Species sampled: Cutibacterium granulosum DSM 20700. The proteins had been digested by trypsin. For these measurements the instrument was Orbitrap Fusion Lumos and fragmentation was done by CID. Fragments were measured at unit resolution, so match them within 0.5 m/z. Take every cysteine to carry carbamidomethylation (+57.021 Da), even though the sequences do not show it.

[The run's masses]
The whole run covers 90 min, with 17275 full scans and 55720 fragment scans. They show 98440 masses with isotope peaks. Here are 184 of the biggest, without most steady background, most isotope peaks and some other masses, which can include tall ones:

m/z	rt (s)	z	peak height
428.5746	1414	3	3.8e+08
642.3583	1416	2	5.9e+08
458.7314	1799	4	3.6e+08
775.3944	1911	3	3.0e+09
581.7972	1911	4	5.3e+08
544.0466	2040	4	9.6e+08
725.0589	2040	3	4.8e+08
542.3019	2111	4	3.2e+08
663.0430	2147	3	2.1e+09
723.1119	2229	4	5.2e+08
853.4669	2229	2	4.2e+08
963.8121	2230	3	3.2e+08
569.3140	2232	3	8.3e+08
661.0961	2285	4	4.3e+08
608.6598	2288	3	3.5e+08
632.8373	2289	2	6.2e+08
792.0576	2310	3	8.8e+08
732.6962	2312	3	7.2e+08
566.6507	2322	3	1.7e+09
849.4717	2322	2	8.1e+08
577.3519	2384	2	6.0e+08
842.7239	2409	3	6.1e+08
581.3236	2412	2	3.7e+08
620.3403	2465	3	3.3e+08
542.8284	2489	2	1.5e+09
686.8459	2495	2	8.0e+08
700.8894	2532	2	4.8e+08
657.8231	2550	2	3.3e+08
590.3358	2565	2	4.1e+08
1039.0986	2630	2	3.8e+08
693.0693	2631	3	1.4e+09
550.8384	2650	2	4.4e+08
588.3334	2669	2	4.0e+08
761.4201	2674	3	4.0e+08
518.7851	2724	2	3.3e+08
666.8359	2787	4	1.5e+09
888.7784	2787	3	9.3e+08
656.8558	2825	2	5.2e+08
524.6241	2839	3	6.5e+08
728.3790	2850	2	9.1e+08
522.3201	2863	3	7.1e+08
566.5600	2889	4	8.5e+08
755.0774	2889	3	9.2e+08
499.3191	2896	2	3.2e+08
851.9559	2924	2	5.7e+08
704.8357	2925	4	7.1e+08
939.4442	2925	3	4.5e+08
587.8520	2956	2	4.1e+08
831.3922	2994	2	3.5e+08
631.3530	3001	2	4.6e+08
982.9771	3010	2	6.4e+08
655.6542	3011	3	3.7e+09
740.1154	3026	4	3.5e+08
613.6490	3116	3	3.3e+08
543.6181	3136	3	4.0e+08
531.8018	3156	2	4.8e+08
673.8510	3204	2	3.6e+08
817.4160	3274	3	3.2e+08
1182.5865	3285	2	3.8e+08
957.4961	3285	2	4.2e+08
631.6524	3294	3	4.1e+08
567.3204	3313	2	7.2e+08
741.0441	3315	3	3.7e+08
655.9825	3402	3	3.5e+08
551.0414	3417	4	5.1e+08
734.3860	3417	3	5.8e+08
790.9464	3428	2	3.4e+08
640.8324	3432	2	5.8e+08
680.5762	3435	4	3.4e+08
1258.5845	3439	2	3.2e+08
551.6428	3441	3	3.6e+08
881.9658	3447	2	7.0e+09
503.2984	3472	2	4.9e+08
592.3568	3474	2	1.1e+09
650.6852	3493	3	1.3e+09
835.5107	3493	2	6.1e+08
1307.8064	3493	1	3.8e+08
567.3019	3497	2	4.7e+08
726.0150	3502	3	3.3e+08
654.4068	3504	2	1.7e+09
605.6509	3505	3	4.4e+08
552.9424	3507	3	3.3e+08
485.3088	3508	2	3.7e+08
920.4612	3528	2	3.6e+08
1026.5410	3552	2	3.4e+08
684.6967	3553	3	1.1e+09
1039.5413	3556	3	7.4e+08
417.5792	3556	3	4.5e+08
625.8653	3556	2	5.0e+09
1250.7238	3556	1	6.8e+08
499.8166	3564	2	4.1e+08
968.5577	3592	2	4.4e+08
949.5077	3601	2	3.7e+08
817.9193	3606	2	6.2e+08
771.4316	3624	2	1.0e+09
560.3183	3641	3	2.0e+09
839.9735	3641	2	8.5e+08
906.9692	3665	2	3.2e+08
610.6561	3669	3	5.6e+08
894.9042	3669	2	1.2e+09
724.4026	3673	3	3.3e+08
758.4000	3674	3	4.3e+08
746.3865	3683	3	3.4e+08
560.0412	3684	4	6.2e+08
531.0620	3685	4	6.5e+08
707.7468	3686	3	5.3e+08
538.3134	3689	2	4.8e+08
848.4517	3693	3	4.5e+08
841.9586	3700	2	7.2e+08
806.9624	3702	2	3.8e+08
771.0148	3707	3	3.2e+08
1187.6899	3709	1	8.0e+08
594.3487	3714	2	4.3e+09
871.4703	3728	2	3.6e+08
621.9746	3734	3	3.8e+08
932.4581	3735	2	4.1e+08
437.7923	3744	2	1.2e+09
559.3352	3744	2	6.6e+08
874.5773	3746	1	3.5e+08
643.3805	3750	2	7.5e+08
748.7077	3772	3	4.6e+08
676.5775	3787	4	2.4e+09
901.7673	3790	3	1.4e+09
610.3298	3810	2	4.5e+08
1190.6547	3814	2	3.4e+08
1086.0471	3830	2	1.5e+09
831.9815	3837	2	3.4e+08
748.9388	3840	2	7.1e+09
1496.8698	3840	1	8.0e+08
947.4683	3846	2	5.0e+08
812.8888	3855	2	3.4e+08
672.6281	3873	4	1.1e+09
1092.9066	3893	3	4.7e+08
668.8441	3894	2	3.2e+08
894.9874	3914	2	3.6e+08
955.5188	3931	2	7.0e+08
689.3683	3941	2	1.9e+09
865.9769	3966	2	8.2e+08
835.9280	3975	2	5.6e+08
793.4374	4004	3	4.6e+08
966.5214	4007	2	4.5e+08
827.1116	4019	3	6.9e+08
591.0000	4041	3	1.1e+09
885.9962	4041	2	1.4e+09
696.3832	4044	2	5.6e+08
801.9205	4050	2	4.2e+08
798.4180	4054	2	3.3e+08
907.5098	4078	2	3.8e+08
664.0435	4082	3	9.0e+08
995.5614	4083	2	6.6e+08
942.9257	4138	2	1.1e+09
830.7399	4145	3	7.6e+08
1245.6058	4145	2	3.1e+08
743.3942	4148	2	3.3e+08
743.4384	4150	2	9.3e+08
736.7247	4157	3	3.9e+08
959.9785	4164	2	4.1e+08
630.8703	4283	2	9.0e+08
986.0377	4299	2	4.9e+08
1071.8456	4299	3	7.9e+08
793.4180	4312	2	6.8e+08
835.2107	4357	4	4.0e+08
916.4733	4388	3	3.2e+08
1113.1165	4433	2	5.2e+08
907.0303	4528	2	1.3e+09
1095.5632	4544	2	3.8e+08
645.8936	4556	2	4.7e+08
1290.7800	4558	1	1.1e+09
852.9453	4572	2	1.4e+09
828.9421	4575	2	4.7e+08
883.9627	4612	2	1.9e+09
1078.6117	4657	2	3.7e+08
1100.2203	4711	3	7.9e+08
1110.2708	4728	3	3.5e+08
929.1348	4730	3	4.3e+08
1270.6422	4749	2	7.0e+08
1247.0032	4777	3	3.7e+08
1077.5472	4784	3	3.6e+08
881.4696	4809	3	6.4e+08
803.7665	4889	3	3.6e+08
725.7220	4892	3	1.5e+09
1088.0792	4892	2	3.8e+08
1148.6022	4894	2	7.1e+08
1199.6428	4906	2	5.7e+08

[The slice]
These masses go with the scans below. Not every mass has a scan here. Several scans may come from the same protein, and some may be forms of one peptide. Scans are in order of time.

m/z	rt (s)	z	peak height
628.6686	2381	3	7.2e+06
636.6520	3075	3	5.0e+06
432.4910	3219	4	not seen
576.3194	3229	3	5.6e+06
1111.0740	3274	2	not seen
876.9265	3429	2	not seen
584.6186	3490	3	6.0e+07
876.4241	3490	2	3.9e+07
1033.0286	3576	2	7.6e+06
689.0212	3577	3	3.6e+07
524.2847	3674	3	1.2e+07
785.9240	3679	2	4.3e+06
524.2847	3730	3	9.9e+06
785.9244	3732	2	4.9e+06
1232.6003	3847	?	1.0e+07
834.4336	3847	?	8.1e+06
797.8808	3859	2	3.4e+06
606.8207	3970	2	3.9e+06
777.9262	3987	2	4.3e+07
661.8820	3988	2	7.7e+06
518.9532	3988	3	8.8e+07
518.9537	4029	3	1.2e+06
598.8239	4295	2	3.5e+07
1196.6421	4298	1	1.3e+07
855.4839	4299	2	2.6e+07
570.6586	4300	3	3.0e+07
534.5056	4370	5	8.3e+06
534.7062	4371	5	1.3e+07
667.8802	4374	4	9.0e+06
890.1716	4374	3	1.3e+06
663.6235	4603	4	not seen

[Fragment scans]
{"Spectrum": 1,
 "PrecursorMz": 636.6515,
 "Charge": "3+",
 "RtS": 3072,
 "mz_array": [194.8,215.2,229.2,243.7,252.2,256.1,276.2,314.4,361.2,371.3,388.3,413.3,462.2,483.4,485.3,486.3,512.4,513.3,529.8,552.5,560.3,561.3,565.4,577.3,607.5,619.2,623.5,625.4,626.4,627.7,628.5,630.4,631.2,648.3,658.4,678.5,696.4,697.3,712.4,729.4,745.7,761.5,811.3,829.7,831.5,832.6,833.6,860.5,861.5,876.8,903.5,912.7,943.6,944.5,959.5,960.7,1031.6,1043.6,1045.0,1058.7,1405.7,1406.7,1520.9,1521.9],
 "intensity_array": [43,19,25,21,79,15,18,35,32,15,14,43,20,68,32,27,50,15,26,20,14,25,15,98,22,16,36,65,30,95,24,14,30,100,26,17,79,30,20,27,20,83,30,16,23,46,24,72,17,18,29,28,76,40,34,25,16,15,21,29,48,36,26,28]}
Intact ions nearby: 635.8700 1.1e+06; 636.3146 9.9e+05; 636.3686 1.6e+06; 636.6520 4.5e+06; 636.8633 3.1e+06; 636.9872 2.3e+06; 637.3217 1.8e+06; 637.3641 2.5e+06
What each peak is: 252.2 y4^2; 943.6 b8; 483.4 y8^2; 1405.7 b12; 194.8 y3^2; 944.5 b8+i; 1406.7 b12+i; 485.3 y4-H2O; 361.2 y9^3; 811.3 b7-NH3 or y14^2; 1521.9 b13+i; 729.4 b6; 1520.9 b13; 658.4 b5; 712.4 b6-NH3; 876.8 y15^2; 371.3 y3-NH3; 630.4 a5; 388.3 y3
Putative peptide: RMLQEAVDSLFDN[Deamidated]GRR (99%)
Source protein: DNA-directed RNA polymerase subunit beta' (rpoC, A0A9X5LVD1)

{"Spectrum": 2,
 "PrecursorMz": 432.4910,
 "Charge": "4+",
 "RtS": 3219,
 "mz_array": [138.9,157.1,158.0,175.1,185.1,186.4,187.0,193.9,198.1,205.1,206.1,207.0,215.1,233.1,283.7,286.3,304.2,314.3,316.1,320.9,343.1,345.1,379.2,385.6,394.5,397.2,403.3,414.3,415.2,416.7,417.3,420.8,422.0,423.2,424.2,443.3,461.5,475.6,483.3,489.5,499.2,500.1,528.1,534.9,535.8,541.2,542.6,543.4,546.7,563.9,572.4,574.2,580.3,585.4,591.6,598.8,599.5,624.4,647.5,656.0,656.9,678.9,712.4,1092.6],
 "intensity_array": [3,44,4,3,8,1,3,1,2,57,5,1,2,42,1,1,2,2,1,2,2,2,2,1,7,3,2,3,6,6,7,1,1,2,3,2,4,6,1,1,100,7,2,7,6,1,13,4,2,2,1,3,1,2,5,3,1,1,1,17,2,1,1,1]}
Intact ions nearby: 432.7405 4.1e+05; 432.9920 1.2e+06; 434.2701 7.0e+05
What each peak is: 499.2 y12^3; 205.1 a2; 157.1 y1-H2O; 233.1 b2; 656.0 y10^2; 542.6 y13^3; 534.9 y8^2; 417.3 b4; 591.6 y9^2; 461.5 y7^2; 175.1 y1; 397.2 y6^2; 215.1 b2-H2O
Putative peptide: TMALELFKPFVM[Oxidation]KR (99%)
Source protein: DNA-directed RNA polymerase subunit beta' (rpoC, A0A9X5LVD1)

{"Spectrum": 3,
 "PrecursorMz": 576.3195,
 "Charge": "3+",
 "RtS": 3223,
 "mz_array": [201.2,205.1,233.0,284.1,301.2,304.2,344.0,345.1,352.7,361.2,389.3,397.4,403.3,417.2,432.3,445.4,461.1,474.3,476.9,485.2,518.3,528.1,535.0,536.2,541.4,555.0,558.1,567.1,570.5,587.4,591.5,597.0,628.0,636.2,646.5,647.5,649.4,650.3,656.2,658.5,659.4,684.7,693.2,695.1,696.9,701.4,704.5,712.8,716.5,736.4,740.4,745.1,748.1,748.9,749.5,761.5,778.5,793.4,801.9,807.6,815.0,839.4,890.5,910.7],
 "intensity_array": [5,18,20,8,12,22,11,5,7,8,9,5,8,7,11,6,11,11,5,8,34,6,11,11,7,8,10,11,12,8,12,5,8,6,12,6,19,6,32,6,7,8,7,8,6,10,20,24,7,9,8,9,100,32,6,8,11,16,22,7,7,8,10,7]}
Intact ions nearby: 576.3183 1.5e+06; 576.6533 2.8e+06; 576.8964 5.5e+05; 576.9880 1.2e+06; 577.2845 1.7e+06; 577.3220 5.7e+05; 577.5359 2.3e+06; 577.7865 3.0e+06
Same neutral mass as scan 2, in a different charge state and at about the same time. The peaks in common include scan 2's b2, b4, y6^2, y7^2, y8^2, y9^2 and y10^2.
What each peak is: 748.1 y12^2; 518.3 b13^3 or a5; 656.2 y10^2; 712.8 b12^2 or y11^2; 304.2 b3; 233.0 b2; 205.1 a2; 793.4 y6; 570.5 precursor-H2O^3; 591.5 y9^2; 535.0 y8^2; 461.1 y7^2; 659.4 b6; 417.2 b4; 397.4 y6^2
Putative peptide: TMALELFKPFVM[Oxidation]KR (99%)
Source protein: DNA-directed RNA polymerase subunit beta' (rpoC, A0A9X5LVD1)

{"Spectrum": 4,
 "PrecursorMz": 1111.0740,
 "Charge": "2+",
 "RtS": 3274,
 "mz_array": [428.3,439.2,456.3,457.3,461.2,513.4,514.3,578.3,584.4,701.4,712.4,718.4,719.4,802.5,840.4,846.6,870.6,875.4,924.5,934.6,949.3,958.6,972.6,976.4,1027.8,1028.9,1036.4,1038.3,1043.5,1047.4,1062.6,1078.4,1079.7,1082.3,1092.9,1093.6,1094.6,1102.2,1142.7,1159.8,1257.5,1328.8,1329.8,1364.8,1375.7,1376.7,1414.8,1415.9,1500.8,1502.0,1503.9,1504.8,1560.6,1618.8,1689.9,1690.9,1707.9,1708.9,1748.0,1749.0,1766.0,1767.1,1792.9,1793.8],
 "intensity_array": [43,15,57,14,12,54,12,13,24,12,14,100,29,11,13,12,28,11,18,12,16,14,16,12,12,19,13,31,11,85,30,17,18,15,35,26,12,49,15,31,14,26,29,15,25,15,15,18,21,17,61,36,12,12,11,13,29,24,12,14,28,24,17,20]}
What each peak is: 718.4 b6; 1503.9 y13; 456.3 b4; 1102.2 precursor-H2O^2; 428.3 a4; 1504.8 y13+i; 1038.3 b18^2; 1159.8 b10; 1062.6 y9; 719.4 b6+i; 1766.0 y15; 1375.7 b12; 1767.1 y15+i; 1376.7 b12+i; 1142.7 b10-NH3; 439.2 b4-NH3; 958.6 y8-NH3; 1749.0 y15-NH3; 457.3 b4+i; 1618.8 y14; 701.4 b6-NH3; 846.6 y7; 1748.0 y15-H2O
Putative peptide: RLADFDLQAESESLRETIK (90%)
Source protein: DNA-directed RNA polymerase subunit beta' (rpoC, A0A9X5LVD1)

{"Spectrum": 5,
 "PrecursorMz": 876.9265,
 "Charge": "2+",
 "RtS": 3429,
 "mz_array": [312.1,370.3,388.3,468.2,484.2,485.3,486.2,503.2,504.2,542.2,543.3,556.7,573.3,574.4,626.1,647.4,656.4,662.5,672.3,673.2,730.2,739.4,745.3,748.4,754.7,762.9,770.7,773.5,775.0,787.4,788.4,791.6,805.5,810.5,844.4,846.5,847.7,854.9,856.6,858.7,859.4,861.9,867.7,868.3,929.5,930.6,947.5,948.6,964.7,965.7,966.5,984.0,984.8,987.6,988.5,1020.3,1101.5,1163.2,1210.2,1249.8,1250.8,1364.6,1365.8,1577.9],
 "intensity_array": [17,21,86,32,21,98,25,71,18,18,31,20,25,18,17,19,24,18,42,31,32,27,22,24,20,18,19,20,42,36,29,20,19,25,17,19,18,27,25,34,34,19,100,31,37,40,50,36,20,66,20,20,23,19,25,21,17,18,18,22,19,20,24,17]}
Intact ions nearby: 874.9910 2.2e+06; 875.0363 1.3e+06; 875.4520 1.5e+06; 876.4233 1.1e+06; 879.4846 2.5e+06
What each peak is: 867.7 precursor-H2O^2; 485.3 y4-H2O; 388.3 y3; 503.2 y4; 672.3 b6; 787.4 b7; 868.3 precursor-NH3^2; 573.3 b5; 748.4 y6-NH3; 370.3 y3-H2O; 484.2 b4-H2O; 1364.6 b12; 987.6 b9; 504.2 y4+i
Putative peptide: MLQEAVDSLFDN[Deamidated]GRR at M+1 (90%)
Source protein: DNA-directed RNA polymerase subunit beta' (rpoC, A0A9X5LVD1)

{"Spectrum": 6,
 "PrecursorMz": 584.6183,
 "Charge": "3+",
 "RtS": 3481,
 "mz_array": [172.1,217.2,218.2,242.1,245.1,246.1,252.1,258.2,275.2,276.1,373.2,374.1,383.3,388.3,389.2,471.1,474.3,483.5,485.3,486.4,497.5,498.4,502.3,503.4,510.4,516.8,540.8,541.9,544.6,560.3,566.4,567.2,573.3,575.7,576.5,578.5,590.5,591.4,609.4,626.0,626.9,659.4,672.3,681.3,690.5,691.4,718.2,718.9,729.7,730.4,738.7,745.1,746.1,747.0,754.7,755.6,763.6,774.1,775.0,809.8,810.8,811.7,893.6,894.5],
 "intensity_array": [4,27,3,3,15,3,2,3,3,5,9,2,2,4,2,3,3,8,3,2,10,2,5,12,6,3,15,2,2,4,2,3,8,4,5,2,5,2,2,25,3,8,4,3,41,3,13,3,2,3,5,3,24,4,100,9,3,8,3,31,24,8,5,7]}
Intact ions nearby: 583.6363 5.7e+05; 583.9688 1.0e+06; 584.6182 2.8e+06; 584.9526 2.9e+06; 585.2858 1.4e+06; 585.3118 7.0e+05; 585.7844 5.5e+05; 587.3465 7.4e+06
Relative to scan 1, this peptide measures about 156.10 Da lighter. Shared peaks include scan 1's y3 and y8^2. Shifted by that mass: scan 1's b5 to 502.3 (b4 here), b6 to 573.3 (b5 here).
What each peak is: 754.7 y13^2; 690.5 y12^2; 217.2 a2; 626.0 y11^2; 540.8 y9^2; 245.1 b2; 503.4 y4; 373.2 b3; 573.3 b5; 483.5 y8^2; 590.5 y10^2; 502.3 b4; 388.3 y3; 672.3 b6; 374.1 b3+i
Putative peptide: MLQEAVDSLFDN[Deamidated]GRR (95%)
Source protein: DNA-directed RNA polymerase subunit beta' (rpoC, A0A9X5LVD1)

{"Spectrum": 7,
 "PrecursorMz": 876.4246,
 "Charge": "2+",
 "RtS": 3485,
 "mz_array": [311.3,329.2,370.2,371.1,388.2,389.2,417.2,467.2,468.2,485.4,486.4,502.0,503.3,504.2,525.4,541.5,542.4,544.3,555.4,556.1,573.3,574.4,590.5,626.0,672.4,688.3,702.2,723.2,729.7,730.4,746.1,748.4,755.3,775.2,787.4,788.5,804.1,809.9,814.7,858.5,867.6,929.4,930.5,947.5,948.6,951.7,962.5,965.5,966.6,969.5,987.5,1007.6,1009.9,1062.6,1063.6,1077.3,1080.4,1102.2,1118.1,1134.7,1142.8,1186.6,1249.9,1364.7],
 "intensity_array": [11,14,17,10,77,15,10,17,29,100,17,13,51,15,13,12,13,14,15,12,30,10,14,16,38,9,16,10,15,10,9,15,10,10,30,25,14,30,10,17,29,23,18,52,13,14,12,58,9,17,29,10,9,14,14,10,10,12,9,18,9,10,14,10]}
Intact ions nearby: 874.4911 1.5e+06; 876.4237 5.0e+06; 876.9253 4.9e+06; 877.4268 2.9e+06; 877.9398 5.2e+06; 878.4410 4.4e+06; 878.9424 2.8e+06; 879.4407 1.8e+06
Same neutral mass as scan 6, in a different charge state and at about the same time. Recurring here: that scan's b5, b6, y3, y4, y10^2 and y11^2.
What each peak is: 485.4 y4-H2O or b4-NH3; 388.2 y3; 965.5 y8; 503.3 y4; 672.4 b6; 573.3 b5; 787.4 b7; 867.6 precursor-H2O^2; 987.5 b9; 1134.7 b10; 969.5 b9-H2O; 370.2 y3-H2O; 626.0 y11^2; 748.4 y6-NH3; 504.2 y4+i; 389.2 y3+i; 590.5 y10^2; 574.4 b5+i; 1080.4 y9; 1364.7 b12; 966.6 y8+i
Putative peptide: MLQEAVDSLFDN[Deamidated]GRR (99%)
Source protein: DNA-directed RNA polymerase subunit beta' (rpoC, A0A9X5LVD1)

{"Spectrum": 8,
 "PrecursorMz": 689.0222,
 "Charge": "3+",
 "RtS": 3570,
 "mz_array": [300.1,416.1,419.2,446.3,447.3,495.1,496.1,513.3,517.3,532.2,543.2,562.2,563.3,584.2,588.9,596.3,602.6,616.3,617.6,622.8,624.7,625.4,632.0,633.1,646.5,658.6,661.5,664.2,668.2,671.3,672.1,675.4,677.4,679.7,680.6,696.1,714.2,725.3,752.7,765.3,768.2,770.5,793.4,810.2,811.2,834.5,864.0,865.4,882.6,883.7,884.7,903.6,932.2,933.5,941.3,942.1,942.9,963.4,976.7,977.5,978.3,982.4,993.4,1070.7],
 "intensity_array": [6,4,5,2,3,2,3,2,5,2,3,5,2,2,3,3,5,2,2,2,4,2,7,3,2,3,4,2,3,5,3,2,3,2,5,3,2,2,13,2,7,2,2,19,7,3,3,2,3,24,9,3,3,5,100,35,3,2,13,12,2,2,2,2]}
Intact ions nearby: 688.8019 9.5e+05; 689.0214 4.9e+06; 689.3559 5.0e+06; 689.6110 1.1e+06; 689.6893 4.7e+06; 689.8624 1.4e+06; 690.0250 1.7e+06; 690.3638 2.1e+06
What each peak is: 941.3 y16^2; 883.7 y15^2; 810.2 y14^2; 752.7 y13^2; 976.7 y17^2; 632.0 y11^2; 300.1 b3; 562.2 b5; 596.3 y10^2; 447.3 b4; 903.6 b16^2; 675.4 b6; 563.3 b5+i
Putative peptide: LADFDLQAESESLRETIK (99%)
Source protein: DNA-directed RNA polymerase subunit beta' (rpoC, A0A9X5LVD1)

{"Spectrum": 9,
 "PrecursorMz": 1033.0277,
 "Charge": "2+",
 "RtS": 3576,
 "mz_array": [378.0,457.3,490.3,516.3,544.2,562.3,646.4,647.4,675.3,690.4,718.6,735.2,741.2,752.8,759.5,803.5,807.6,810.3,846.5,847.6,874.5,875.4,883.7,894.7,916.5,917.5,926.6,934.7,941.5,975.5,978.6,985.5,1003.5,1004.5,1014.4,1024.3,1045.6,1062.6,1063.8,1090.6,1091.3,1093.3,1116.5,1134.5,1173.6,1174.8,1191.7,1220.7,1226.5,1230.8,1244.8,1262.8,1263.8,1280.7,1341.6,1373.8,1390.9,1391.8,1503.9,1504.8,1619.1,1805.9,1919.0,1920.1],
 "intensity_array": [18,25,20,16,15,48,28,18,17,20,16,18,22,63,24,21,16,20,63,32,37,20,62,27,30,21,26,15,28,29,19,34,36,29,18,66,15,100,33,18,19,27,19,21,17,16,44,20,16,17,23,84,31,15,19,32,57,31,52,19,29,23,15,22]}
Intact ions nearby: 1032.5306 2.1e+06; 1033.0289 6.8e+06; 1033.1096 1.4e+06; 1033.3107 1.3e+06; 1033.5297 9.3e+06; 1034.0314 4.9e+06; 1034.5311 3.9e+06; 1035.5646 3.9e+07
The same neutral mass as scan 8, at another charge and at about the same time. Recurring here: scan 8's b5, b6, y13^2, y15^2 and y16^2.
What each peak is: 1062.6 y9; 1262.8 y11; 1024.3 precursor-H2O^2; 846.5 y7; 752.8 y13^2; 883.7 y15^2; 1390.9 y12; 1503.9 y13; 562.3 b5; 1191.7 y10; 874.5 b8; 1003.5 b9; 985.5 b9-H2O; 1063.8 y9+i; 847.6 y7+i; 1373.8 y12-NH3; 1263.8 y11+i; 1391.8 y12+i; 1004.5 b9+i; 975.5 y8; 646.4 y5; 941.5 y16^2; 759.5 y6; 1805.9 b16; 1920.1 b17+i; 803.5 b7; 875.4 b8+i; 490.3 y4; 1504.8 y13+i; 1090.6 b10; 675.3 b6; 1173.6 y10-H2O; 1174.8 y10-H2O+i; 1919.0 b17; 1045.6 y9-NH3; 544.2 b5-H2O
Putative peptide: LADFDLQAESESLRETIK (99%)
Source protein: DNA-directed RNA polymerase subunit beta' (rpoC, A0A9X5LVD1)

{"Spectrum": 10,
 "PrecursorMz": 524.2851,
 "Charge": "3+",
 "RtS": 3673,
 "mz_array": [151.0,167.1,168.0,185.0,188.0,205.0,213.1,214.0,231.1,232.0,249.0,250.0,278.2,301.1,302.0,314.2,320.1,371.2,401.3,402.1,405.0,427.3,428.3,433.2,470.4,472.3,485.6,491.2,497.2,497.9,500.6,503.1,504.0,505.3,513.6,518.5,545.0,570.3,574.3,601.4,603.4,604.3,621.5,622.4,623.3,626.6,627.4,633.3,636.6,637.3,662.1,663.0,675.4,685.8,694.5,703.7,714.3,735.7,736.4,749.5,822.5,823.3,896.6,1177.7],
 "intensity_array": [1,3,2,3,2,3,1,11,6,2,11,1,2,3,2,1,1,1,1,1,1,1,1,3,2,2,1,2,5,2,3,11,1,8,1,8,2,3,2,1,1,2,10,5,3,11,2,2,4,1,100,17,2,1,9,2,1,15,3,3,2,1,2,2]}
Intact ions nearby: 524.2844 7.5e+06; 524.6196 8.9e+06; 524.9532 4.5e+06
What each peak is: 662.1 y11^2; 735.7 y12^2; 249.0 b2; 626.6 y10^2; 621.5 y5; 505.3 y8^2; 518.5 precursor-H2O^3; 231.1 b2-H2O; 622.4 y5+i; 749.5 y6; 433.2 b4; 278.2 y2; 822.5 b7; 823.3 b7+i
Putative peptide: TM[Oxidation]ALELFKPFVMK (99%)
Source protein: DNA-directed RNA polymerase subunit beta' (rpoC, A0A9X5LVD1)

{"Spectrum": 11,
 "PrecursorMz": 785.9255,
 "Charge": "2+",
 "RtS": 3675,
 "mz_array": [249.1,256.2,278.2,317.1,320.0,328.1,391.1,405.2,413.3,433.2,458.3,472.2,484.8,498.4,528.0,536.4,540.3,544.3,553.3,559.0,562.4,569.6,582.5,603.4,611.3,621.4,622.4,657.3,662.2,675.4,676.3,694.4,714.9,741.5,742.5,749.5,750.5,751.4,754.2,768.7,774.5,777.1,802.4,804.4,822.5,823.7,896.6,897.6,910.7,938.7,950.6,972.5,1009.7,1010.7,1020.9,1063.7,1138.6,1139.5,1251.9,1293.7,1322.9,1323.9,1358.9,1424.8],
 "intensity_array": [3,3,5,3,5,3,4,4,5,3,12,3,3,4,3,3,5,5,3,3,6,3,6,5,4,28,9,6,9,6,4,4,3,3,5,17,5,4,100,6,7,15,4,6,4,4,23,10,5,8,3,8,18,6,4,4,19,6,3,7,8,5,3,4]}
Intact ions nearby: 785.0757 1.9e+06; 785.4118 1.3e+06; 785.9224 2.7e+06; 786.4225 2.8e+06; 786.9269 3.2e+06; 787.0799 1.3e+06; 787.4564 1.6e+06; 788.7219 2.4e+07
Same neutral mass as scan 10, at another charge and at about the same time. Recurring here: that scan's b2, b4, b7, y2, y5, y6 and y11^2.
What each peak is: 621.4 y5; 896.6 y7; 1138.6 y9; 1009.7 y8; 749.5 y6; 777.1 precursor-H2O^2; 897.6 y7+i; 622.4 y5+i; 662.2 y11^2; 1322.9 y11; 1293.7 b11; 1139.5 y9+i; 562.4 b5; 1010.7 y8+i; 804.4 b7-H2O; 675.4 b6; 278.2 y2; 750.5 y6+i; 603.4 y5-H2O; 320.0 b3; 544.3 b5-H2O; 1323.9 y11+i; 822.5 b7; 405.2 a4; 1424.8 b12; 249.1 b2; 1251.9 y10; 433.2 b4; 950.6 b8
Putative peptide: TM[Oxidation]ALELFKPFVMK (99%)
Source protein: DNA-directed RNA polymerase subunit beta' (rpoC, A0A9X5LVD1)

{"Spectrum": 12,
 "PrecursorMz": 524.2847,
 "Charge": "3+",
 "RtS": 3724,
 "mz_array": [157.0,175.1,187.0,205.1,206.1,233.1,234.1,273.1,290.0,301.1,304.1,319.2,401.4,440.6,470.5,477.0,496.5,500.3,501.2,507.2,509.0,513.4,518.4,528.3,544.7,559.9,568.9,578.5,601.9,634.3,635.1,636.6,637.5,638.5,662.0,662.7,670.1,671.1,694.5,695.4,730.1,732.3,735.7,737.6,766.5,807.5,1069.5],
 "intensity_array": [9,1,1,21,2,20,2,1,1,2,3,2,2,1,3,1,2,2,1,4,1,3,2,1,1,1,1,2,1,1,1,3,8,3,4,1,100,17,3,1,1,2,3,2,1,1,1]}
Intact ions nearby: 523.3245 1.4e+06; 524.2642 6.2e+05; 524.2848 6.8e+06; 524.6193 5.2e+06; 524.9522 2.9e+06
Against scan 2, this peptide measures about 156.10 Da lighter. The peaks in common include scan 2's b2. Shifted by that mass, divided by the ion's charge: that scan's y6^2 to 319.2 (y5^2 here), y9^2 to 513.4 (y8^2 here).
What each peak is: 670.1 y11^2; 205.1 a2; 233.1 b2; 637.5 y5; 507.2 b9-H2O^2; 735.7 y12^2; 304.1 b3; 638.5 y5+i; 513.4 y8^2; 319.2 y5^2
Putative peptide: TMALELFKPFVM[Oxidation]K (90%)
Source protein: DNA-directed RNA polymerase subunit beta' (rpoC, A0A9X5LVD1)

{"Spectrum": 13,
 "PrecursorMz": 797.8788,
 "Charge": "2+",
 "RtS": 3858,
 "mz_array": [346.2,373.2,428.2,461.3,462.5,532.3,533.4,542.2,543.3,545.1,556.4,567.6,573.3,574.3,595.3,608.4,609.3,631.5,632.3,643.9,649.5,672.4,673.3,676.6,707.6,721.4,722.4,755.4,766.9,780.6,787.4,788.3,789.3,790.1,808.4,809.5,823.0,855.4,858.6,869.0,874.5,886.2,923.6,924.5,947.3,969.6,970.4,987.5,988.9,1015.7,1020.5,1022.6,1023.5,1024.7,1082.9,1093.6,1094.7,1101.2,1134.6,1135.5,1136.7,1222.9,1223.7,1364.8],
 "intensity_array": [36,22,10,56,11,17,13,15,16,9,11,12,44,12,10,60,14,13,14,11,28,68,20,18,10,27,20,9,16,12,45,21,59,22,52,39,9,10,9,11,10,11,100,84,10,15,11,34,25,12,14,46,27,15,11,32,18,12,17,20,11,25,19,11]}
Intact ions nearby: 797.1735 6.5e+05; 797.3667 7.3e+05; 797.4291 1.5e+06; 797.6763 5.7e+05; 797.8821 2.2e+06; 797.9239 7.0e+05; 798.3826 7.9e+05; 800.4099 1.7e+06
Compared with scan 6, this peptide measures about 157.09 Da lighter. Recurring here: scan 6's b3, b5 and b6. Shifted by that mass: that scan's y4 to 346.2 (y3 here).
What each peak is: 923.6 y8; 672.4 b6; 608.4 y5; 789.3 precursor-H2O^2; 461.3 y4; 808.4 y7; 1022.6 y9; 787.4 b7; 573.3 b5; 346.2 y3; 987.5 b9; 1093.6 y10; 721.4 y6; 1023.5 y9+i; 373.2 b3; 788.3 b7+i; 673.3 b6+i; 1094.7 y10+i; 1134.6 b10; 969.6 b9-H2O; 609.3 y5+i; 574.3 b5+i; 970.4 b9-H2O+i; 556.4 b5-NH3; 874.5 b8
Putative peptide: MLQEAVDSLFDNGR (99%)
Source protein: DNA-directed RNA polymerase subunit beta' (rpoC, A0A9X5LVD1)

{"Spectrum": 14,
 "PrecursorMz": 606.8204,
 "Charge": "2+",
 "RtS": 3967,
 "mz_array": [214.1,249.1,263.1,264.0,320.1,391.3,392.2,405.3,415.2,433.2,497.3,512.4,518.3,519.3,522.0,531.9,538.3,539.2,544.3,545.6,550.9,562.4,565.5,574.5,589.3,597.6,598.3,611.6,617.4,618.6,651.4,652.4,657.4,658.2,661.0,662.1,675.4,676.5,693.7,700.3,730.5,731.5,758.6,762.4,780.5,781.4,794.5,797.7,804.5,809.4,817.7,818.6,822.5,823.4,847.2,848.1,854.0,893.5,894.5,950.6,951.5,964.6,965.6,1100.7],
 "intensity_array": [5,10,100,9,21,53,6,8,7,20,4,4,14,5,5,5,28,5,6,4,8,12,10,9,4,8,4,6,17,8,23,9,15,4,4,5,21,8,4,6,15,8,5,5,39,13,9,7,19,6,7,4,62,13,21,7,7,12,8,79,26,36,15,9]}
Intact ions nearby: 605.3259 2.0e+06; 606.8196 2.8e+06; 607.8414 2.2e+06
Compared with scan 10, the neutral mass is about 358.21 Da lighter. Shared peaks include that scan's b2, b4 and b7. Moved by the same mass: scan 10's y5 to 263.1 (y2 here), y6 to 391.3 (y3 here).
What each peak is: 263.1 y2; 950.6 b8; 822.5 b7; 391.3 y3; 780.5 y6; 964.6 y8; 538.3 y4; 951.5 b8+i; 651.4 y5; 320.1 b3; 675.4 b6; 433.2 b4; 804.5 b7-H2O; 965.6 y8+i; 657.4 b6-H2O; 823.4 b7+i; 781.4 y6+i; 562.4 b5; 893.5 y7; 249.1 b2; 652.4 y5+i; 894.5 y7+i; 676.5 b6+i; 405.3 a4; 415.2 b4-H2O; 544.3 b5-H2O; 392.2 y3+i; 539.2 y4+i; 762.4 y6-H2O; 658.2 b6-H2O+i
Putative peptide: TM[Oxidation]ALELFKPF (99%)
Source protein: DNA-directed RNA polymerase subunit beta' (rpoC, A0A9X5LVD1)

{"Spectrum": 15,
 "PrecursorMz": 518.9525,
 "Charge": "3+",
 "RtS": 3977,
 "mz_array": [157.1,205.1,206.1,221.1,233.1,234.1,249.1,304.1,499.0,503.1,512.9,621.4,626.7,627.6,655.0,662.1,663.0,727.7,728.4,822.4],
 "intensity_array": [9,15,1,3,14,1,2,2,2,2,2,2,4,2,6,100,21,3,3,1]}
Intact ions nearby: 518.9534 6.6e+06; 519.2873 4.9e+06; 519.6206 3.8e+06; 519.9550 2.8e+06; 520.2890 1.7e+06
Relative to scan 12, this peptide measures about 16.00 Da lighter. Recurring here: scan 12's b2. Shifted by that mass, divided by the ion's charge: scan 12's y11^2 to 662.1, y12^2 to 727.7.
What each peak is: 662.1 y11^2; 205.1 a2; 233.1 b2; 626.7 y10^2; 727.7 y12^2
Putative peptide: TMALELFKPFVMK (90%)
Source protein: DNA-directed RNA polymerase subunit beta' (rpoC, A0A9X5LVD1)

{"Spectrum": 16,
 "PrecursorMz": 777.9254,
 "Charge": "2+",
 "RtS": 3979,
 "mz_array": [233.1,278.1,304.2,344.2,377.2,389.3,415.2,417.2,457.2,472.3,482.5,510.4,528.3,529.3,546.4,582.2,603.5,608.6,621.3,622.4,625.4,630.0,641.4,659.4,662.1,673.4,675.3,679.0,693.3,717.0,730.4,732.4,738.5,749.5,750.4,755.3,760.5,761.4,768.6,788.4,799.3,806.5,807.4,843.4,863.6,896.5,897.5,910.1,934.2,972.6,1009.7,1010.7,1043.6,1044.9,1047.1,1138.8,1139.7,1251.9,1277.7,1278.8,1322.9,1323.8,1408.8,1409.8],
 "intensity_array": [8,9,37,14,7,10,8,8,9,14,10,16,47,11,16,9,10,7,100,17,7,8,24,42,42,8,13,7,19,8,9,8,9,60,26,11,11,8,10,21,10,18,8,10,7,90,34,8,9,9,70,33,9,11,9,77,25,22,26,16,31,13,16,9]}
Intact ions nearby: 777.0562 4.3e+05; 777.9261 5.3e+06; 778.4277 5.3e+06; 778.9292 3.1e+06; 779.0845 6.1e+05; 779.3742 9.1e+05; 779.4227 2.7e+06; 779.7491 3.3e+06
Compared with scan 12, this peptide measures about 16.00 Da lighter. Shared peaks include scan 12's b2 and b3. Shifted by that mass, divided by the ion's charge: that scan's y5 to 621.3, y11^2 to 662.1.
What each peak is: 621.3 y5; 896.5 y7; 1138.8 y9; 1009.7 y8; 749.5 y6; 528.3 b5-H2O; 659.4 b6; 662.1 y11^2; 304.2 b3; 897.5 y7+i; 1010.7 y8+i; 1322.9 y11; 750.4 y6+i; 1277.7 b11; 1139.7 y9+i; 641.4 b6-H2O; 1251.9 y10; 788.4 b7-H2O; 806.5 b7; 622.4 y5+i; 1278.8 b11+i; 1408.8 b12; 546.4 b5; 1323.8 y11+i; 529.3 b5-H2O+i; 389.3 a4; 603.5 y5-H2O; 278.1 y2; 1409.8 b12+i; 807.4 b7+i; 233.1 b2; 732.4 y6-NH3; 417.2 b4; 377.2 y3
Putative peptide: TMALELFKPFVMK (99%)
Source protein: DNA-directed RNA polymerase subunit beta' (rpoC, A0A9X5LVD1)

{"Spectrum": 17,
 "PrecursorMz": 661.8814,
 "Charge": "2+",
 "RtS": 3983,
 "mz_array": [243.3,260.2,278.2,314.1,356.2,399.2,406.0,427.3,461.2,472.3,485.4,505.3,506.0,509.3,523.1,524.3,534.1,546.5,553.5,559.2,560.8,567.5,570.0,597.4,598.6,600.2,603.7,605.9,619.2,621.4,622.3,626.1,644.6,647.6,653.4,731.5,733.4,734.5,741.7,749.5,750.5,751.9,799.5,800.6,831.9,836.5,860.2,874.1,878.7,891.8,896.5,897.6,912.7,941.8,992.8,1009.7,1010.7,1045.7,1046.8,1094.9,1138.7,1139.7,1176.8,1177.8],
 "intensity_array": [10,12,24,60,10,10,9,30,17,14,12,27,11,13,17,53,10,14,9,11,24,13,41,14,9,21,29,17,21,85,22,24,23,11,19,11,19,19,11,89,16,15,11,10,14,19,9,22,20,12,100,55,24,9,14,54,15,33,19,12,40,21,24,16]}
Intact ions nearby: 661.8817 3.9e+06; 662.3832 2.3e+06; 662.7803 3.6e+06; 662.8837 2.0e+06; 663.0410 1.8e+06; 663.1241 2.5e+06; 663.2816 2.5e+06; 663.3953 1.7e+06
Relative to scan 16, this peptide measures about 232.09 Da lighter. The two peak together, so the shorter may have broken off the longer in the ion source. Recurring here: that scan's y2, y5, y6, y7, y8 and y9. Moved by the same mass: scan 16's b5 to 314.1 (b3 here), b6 to 427.3 (b4 here), b11 to 1045.7 (b9 here), b12 to 1176.8 (b10 here).
What each peak is: 896.5 y7; 749.5 y6; 621.4 y5; 314.1 b3; 897.6 y7+i; 1009.7 y8; 524.3 y4; 570.0 y9^2; 1138.7 y9; 1045.7 b9; 427.3 b4; 505.3 y8^2; 1176.8 b10; 278.2 y2; 622.3 y5+i; 1139.7 y9+i; 1046.8 b9+i; 1177.8 b10+i; 750.5 y6+i; 1010.7 y8+i; 260.2 y2-H2O; 799.5 b7; 399.2 a4
Putative peptide: ALELFKPFVMK (99%)
Source protein: DNA-directed RNA polymerase subunit beta' (rpoC, A0A9X5LVD1)

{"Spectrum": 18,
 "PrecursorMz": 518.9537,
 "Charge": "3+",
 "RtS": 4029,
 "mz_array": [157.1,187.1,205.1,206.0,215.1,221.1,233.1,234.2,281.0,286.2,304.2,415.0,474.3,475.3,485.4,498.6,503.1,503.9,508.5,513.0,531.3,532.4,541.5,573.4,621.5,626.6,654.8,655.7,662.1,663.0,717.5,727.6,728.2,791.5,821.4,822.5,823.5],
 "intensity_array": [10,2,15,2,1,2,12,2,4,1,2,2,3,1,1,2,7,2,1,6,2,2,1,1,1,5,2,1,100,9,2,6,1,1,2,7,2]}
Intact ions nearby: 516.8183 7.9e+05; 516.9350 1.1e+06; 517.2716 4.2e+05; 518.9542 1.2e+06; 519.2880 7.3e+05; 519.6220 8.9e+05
Same precursor as scan 15. Recurring here: scan 15's b2, y10^2, y11^2 and y12^2.
What each peak is: 662.1 y11^2; 205.1 a2; 233.1 b2; 513.0 precursor-H2O^3; 727.6 y12^2; 626.6 y10^2
Putative peptide: TMALELFKPFVMK (90%)
Source protein: DNA-directed RNA polymerase subunit beta' (rpoC, A0A9X5LVD1)

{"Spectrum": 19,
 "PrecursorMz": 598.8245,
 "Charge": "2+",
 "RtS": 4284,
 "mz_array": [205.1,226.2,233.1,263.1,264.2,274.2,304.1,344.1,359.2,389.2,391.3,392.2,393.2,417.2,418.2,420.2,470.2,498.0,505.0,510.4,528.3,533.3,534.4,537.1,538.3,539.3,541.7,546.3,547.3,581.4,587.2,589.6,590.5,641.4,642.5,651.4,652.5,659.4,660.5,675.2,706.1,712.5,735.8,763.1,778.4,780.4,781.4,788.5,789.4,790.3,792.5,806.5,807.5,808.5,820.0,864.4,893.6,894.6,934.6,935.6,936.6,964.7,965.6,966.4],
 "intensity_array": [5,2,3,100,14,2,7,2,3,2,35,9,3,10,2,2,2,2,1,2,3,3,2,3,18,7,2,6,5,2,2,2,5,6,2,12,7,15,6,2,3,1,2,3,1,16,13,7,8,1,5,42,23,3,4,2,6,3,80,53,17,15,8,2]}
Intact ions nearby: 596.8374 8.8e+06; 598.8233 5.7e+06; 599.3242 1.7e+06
Relative to scan 14, the neutral mass is about 15.99 Da lighter. Recurring here: that scan's y2, y3, y4, y5, y6, y7 and y8. Shifted by that mass: that scan's b2 to 233.1, b3 to 304.1, b4 to 417.2, b5 to 546.3, b6 to 659.4.
What each peak is: 263.1 y2; 934.6 b8; 935.6 b8+i; 806.5 b7; 391.3 y3; 807.5 b7+i; 538.3 y4; 780.4 y6; 659.4 b6; 964.7 y8; 651.4 y5; 417.2 b4; 392.2 y3+i; 789.4 b7-NH3; 965.6 y8+i; 788.5 b7-H2O; 539.3 y4+i; 304.1 b3; 641.4 b6-H2O; 546.3 b5; 660.5 b6+i; 893.6 y7; 205.1 a2; 233.1 b2; 894.6 y7+i; 528.3 b5-H2O; 389.2 a4; 642.5 b6-H2O+i; 418.2 b4+i; 790.3 b7-NH3+i
Putative peptide: TMALELFKPF (99%)
Source protein: DNA-directed RNA polymerase subunit beta' (rpoC, A0A9X5LVD1)

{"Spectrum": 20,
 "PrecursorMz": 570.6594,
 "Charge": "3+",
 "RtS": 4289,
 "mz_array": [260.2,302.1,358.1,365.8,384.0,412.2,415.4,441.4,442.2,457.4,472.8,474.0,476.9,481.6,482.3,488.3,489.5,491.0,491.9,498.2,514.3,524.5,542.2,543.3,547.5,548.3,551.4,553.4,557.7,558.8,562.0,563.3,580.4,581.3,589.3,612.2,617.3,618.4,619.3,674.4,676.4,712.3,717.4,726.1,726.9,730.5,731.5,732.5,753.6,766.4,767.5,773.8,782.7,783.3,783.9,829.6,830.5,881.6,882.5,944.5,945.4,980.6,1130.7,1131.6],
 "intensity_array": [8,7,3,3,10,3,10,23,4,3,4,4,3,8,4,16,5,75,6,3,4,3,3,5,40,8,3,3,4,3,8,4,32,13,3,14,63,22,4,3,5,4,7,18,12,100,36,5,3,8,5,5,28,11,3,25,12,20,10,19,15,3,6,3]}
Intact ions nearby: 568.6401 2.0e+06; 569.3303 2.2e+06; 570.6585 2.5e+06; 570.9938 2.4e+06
What each peak is: 730.5 y6; 491.0 b8^2; 617.3 y5; 547.5 b9^2; 731.5 y6+i; 580.4 b5; 782.7 b13^2 or y13-H2O^2; 829.6 y7; 441.4 b7^2; 618.4 y5+i; 881.6 b7; 944.5 y8; 726.1 b12^2; 488.3 y4; 612.2 b10^2; 581.3 b5+i; 830.5 y7+i; 384.0 b6^2; 415.4 y7^2; 882.5 b7+i; 260.2 y2; 766.4 b6; 1130.7 y9; 676.4 b11^2; 489.5 y4+i; 472.8 y8^2; 563.3 b5-NH3; 1131.6 y9+i; 365.8 y6^2; 980.6 b8
Putative peptide: QRPVVWDVLEEVIK (99%)
Source protein: DNA-directed RNA polymerase subunit beta' (rpoC, A0A9X5LVD1)

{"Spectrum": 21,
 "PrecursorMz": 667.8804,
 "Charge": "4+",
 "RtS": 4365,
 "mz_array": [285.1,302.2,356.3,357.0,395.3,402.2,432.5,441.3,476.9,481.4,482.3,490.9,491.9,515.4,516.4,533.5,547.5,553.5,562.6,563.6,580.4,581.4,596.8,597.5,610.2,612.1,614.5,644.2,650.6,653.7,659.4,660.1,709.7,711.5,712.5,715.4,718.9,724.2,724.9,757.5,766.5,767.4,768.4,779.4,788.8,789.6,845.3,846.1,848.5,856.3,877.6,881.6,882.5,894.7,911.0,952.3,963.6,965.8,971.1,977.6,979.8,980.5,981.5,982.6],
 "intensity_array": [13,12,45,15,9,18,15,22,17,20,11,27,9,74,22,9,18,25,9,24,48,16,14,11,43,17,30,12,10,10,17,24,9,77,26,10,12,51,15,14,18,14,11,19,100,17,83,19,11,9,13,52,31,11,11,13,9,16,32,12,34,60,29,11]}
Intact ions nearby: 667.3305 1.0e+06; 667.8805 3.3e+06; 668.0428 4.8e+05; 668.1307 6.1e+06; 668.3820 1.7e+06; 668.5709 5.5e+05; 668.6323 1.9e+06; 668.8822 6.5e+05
Compared with scan 20, the neutral mass is about 958.54 Da heavier. Recurring here: that scan's b5, b6, b7, b7^2, b8, b8^2, b9^2 and b10^2. Moved by the same mass, divided by the ion's charge: that scan's y6^2 to 845.3 (y14^2 here), y7^2 to 894.7 (y15^2 here), y8^2 to 952.3 (y16^2 here).
What each peak is: 788.8 y13^2; 845.3 y14^2; 711.5 y6; 515.4 y4; 980.5 b8; 881.6 b7; 724.2 y12^2; 580.4 b5; 356.3 y6^2; 610.2 y10^2; 979.8 b16^2; 882.5 b7+i; 614.5 y5; 981.5 b8+i; 490.9 b8^2; 712.5 y6+i; 553.5 y9^2; 516.4 y4+i; 441.3 b7^2; 481.4 b4; 547.5 b9^2; 402.2 y3; 766.5 b6; 612.1 b10^2; 659.4 y11^2; 581.4 b5+i; 952.3 y16^2; 285.1 b2; 977.6 y8; 911.0 b15^2; 848.5 y7; 894.7 y15^2
Putative peptide: QRPVVWDVLEEVIKEHPVLLNR (99%)
Source protein: DNA-directed RNA polymerase subunit beta' (rpoC, A0A9X5LVD1)

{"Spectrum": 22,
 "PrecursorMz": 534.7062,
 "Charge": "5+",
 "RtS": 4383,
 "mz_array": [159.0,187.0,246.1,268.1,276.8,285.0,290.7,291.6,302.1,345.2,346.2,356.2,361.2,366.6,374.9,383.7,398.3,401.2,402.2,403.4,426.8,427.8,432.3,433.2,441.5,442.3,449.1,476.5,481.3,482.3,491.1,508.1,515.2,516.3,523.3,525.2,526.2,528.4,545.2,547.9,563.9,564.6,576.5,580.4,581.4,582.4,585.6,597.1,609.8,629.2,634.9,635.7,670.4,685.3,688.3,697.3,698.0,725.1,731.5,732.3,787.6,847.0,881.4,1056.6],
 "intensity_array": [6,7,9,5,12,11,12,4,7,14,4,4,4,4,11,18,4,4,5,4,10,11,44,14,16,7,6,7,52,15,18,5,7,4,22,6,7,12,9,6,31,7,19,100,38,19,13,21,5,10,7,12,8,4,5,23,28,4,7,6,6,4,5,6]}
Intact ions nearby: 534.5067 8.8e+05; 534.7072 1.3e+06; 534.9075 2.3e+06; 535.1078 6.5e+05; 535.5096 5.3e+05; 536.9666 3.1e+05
What each peak is: 580.4 b5; 481.3 b4; 581.4 b5+i; 563.9 y14^3; 697.3 y17^3; 383.7 b6^2; 491.1 b8^2; 441.5 b7^2; 482.3 b4+i; 290.7 b5^2; 285.0 b2; 515.2 y4; 159.0 Imm-W; 402.2 y3; 881.4 b7; 268.1 b2-NH3; 356.2 y6^2
Putative peptide: QRPVVWDVLEEVIKEHPVLLNR at M+1 (99%)
Source protein: DNA-directed RNA polymerase subunit beta' (rpoC, A0A9X5LVD1)

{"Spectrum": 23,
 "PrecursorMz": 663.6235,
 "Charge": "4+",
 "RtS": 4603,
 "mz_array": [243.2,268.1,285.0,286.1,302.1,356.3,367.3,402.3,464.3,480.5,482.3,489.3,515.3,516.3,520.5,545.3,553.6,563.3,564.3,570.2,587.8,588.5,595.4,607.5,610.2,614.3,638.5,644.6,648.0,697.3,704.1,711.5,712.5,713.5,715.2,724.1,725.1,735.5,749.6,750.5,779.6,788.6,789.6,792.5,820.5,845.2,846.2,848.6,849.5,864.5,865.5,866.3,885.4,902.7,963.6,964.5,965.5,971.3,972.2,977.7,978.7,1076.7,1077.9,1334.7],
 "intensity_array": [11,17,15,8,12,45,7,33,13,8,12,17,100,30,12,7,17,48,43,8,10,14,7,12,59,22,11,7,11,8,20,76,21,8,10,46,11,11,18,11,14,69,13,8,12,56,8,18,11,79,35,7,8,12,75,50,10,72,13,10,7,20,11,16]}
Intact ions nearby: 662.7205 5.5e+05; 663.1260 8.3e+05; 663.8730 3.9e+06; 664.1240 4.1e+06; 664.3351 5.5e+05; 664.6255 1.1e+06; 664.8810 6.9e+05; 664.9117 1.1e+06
Compared with scan 21, the neutral mass is about 17.03 Da lighter. Shared peaks include that scan's y6^2, y7, y8, y9^2, y10^2, y12^2, y13^2 and y14^2. Shifted by that mass: scan 21's b2 to 268.1, b4 to 464.3, b5 to 563.3, b7 to 864.5, b8 to 963.6.
What each peak is: 515.3 y4; 864.5 b7; 711.5 y6; 963.6 b8; 971.3 b16^2; 788.6 y13^2; 610.2 y10^2; 845.2 y14^2; 964.5 b8+i; 563.3 b5; 724.1 y12^2; 356.3 y6^2; 865.5 b7+i; 402.3 y3; 516.3 y4+i; 712.5 y6+i; 1076.7 b9; 848.6 y7; 489.3 y8^2; 553.6 y9^2; 268.1 b2; 1334.7 b11; 779.6 y13-H2O^2; 464.3 b4; 482.3 b8^2; 902.7 b15^2; 849.5 y7+i; 648.0 b16^3; 977.7 y8; 697.3 y17^3; 978.7 y8+i; 545.3 b5-H2O
Putative peptide: [Gln->pyro-Glu]-QRPVVWDVLEEVIKEHPVLLNR (99%)
Source protein: DNA-directed RNA polymerase subunit beta' (rpoC, A0A9X5LVD1)

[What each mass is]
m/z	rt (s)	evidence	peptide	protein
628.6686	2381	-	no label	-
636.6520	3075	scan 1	RMLQEAVDSLFDN[Deamidated]GRR	rpoC
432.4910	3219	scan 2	TMALELFKPFVM[Oxidation]KR	rpoC
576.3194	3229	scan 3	TMALELFKPFVM[Oxidation]KR	rpoC
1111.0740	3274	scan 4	RLADFDLQAESESLRETIK	rpoC
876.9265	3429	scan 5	MLQEAVDSLFDN[Deamidated]GRR at M+1	rpoC
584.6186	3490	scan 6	MLQEAVDSLFDN[Deamidated]GRR	rpoC
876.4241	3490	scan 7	MLQEAVDSLFDN[Deamidated]GRR	rpoC
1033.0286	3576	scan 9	LADFDLQAESESLRETIK	rpoC
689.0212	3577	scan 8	LADFDLQAESESLRETIK	rpoC
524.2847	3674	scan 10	TM[Oxidation]ALELFKPFVMK	rpoC
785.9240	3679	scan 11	TM[Oxidation]ALELFKPFVMK	rpoC
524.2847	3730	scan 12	TMALELFKPFVM[Oxidation]K	rpoC
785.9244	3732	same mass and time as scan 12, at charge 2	TMALELFKPFVM[Oxidation]K	rpoC
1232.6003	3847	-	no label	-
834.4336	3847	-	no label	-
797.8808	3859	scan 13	MLQEAVDSLFDNGR	rpoC
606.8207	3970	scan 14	TM[Oxidation]ALELFKPF	rpoC
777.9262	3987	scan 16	TMALELFKPFVMK	rpoC
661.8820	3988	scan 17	ALELFKPFVMK	rpoC
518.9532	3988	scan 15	TMALELFKPFVMK	rpoC
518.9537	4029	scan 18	TMALELFKPFVMK	rpoC
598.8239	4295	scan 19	TMALELFKPF	rpoC
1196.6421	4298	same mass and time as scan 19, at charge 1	TMALELFKPF	rpoC
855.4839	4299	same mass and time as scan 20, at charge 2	QRPVVWDVLEEVIK	rpoC
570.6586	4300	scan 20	QRPVVWDVLEEVIK	rpoC
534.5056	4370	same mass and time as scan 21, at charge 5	QRPVVWDVLEEVIKEHPVLLNR	rpoC
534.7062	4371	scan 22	QRPVVWDVLEEVIKEHPVLLNR at M+1	rpoC
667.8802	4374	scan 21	QRPVVWDVLEEVIKEHPVLLNR	rpoC
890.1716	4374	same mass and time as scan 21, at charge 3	QRPVVWDVLEEVIKEHPVLLNR	rpoC
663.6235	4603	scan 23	[Gln->pyro-Glu]-QRPVVWDVLEEVIKEHPVLLNR	rpoC

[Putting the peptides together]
- Scans 1, 2, 3, 4, 5, 6, 7, 8, 9, 10, 11, 12, 13, 14, 15, 16, 17, 18, 19, 20, 21, 22 and 23: 11 peptides of DNA-directed RNA polymerase subunit beta' (rpoC, A0A9X5LVD1). These scans cover residues 264-282, 372-387, 446-459 and 479-500 of its 1293 residues.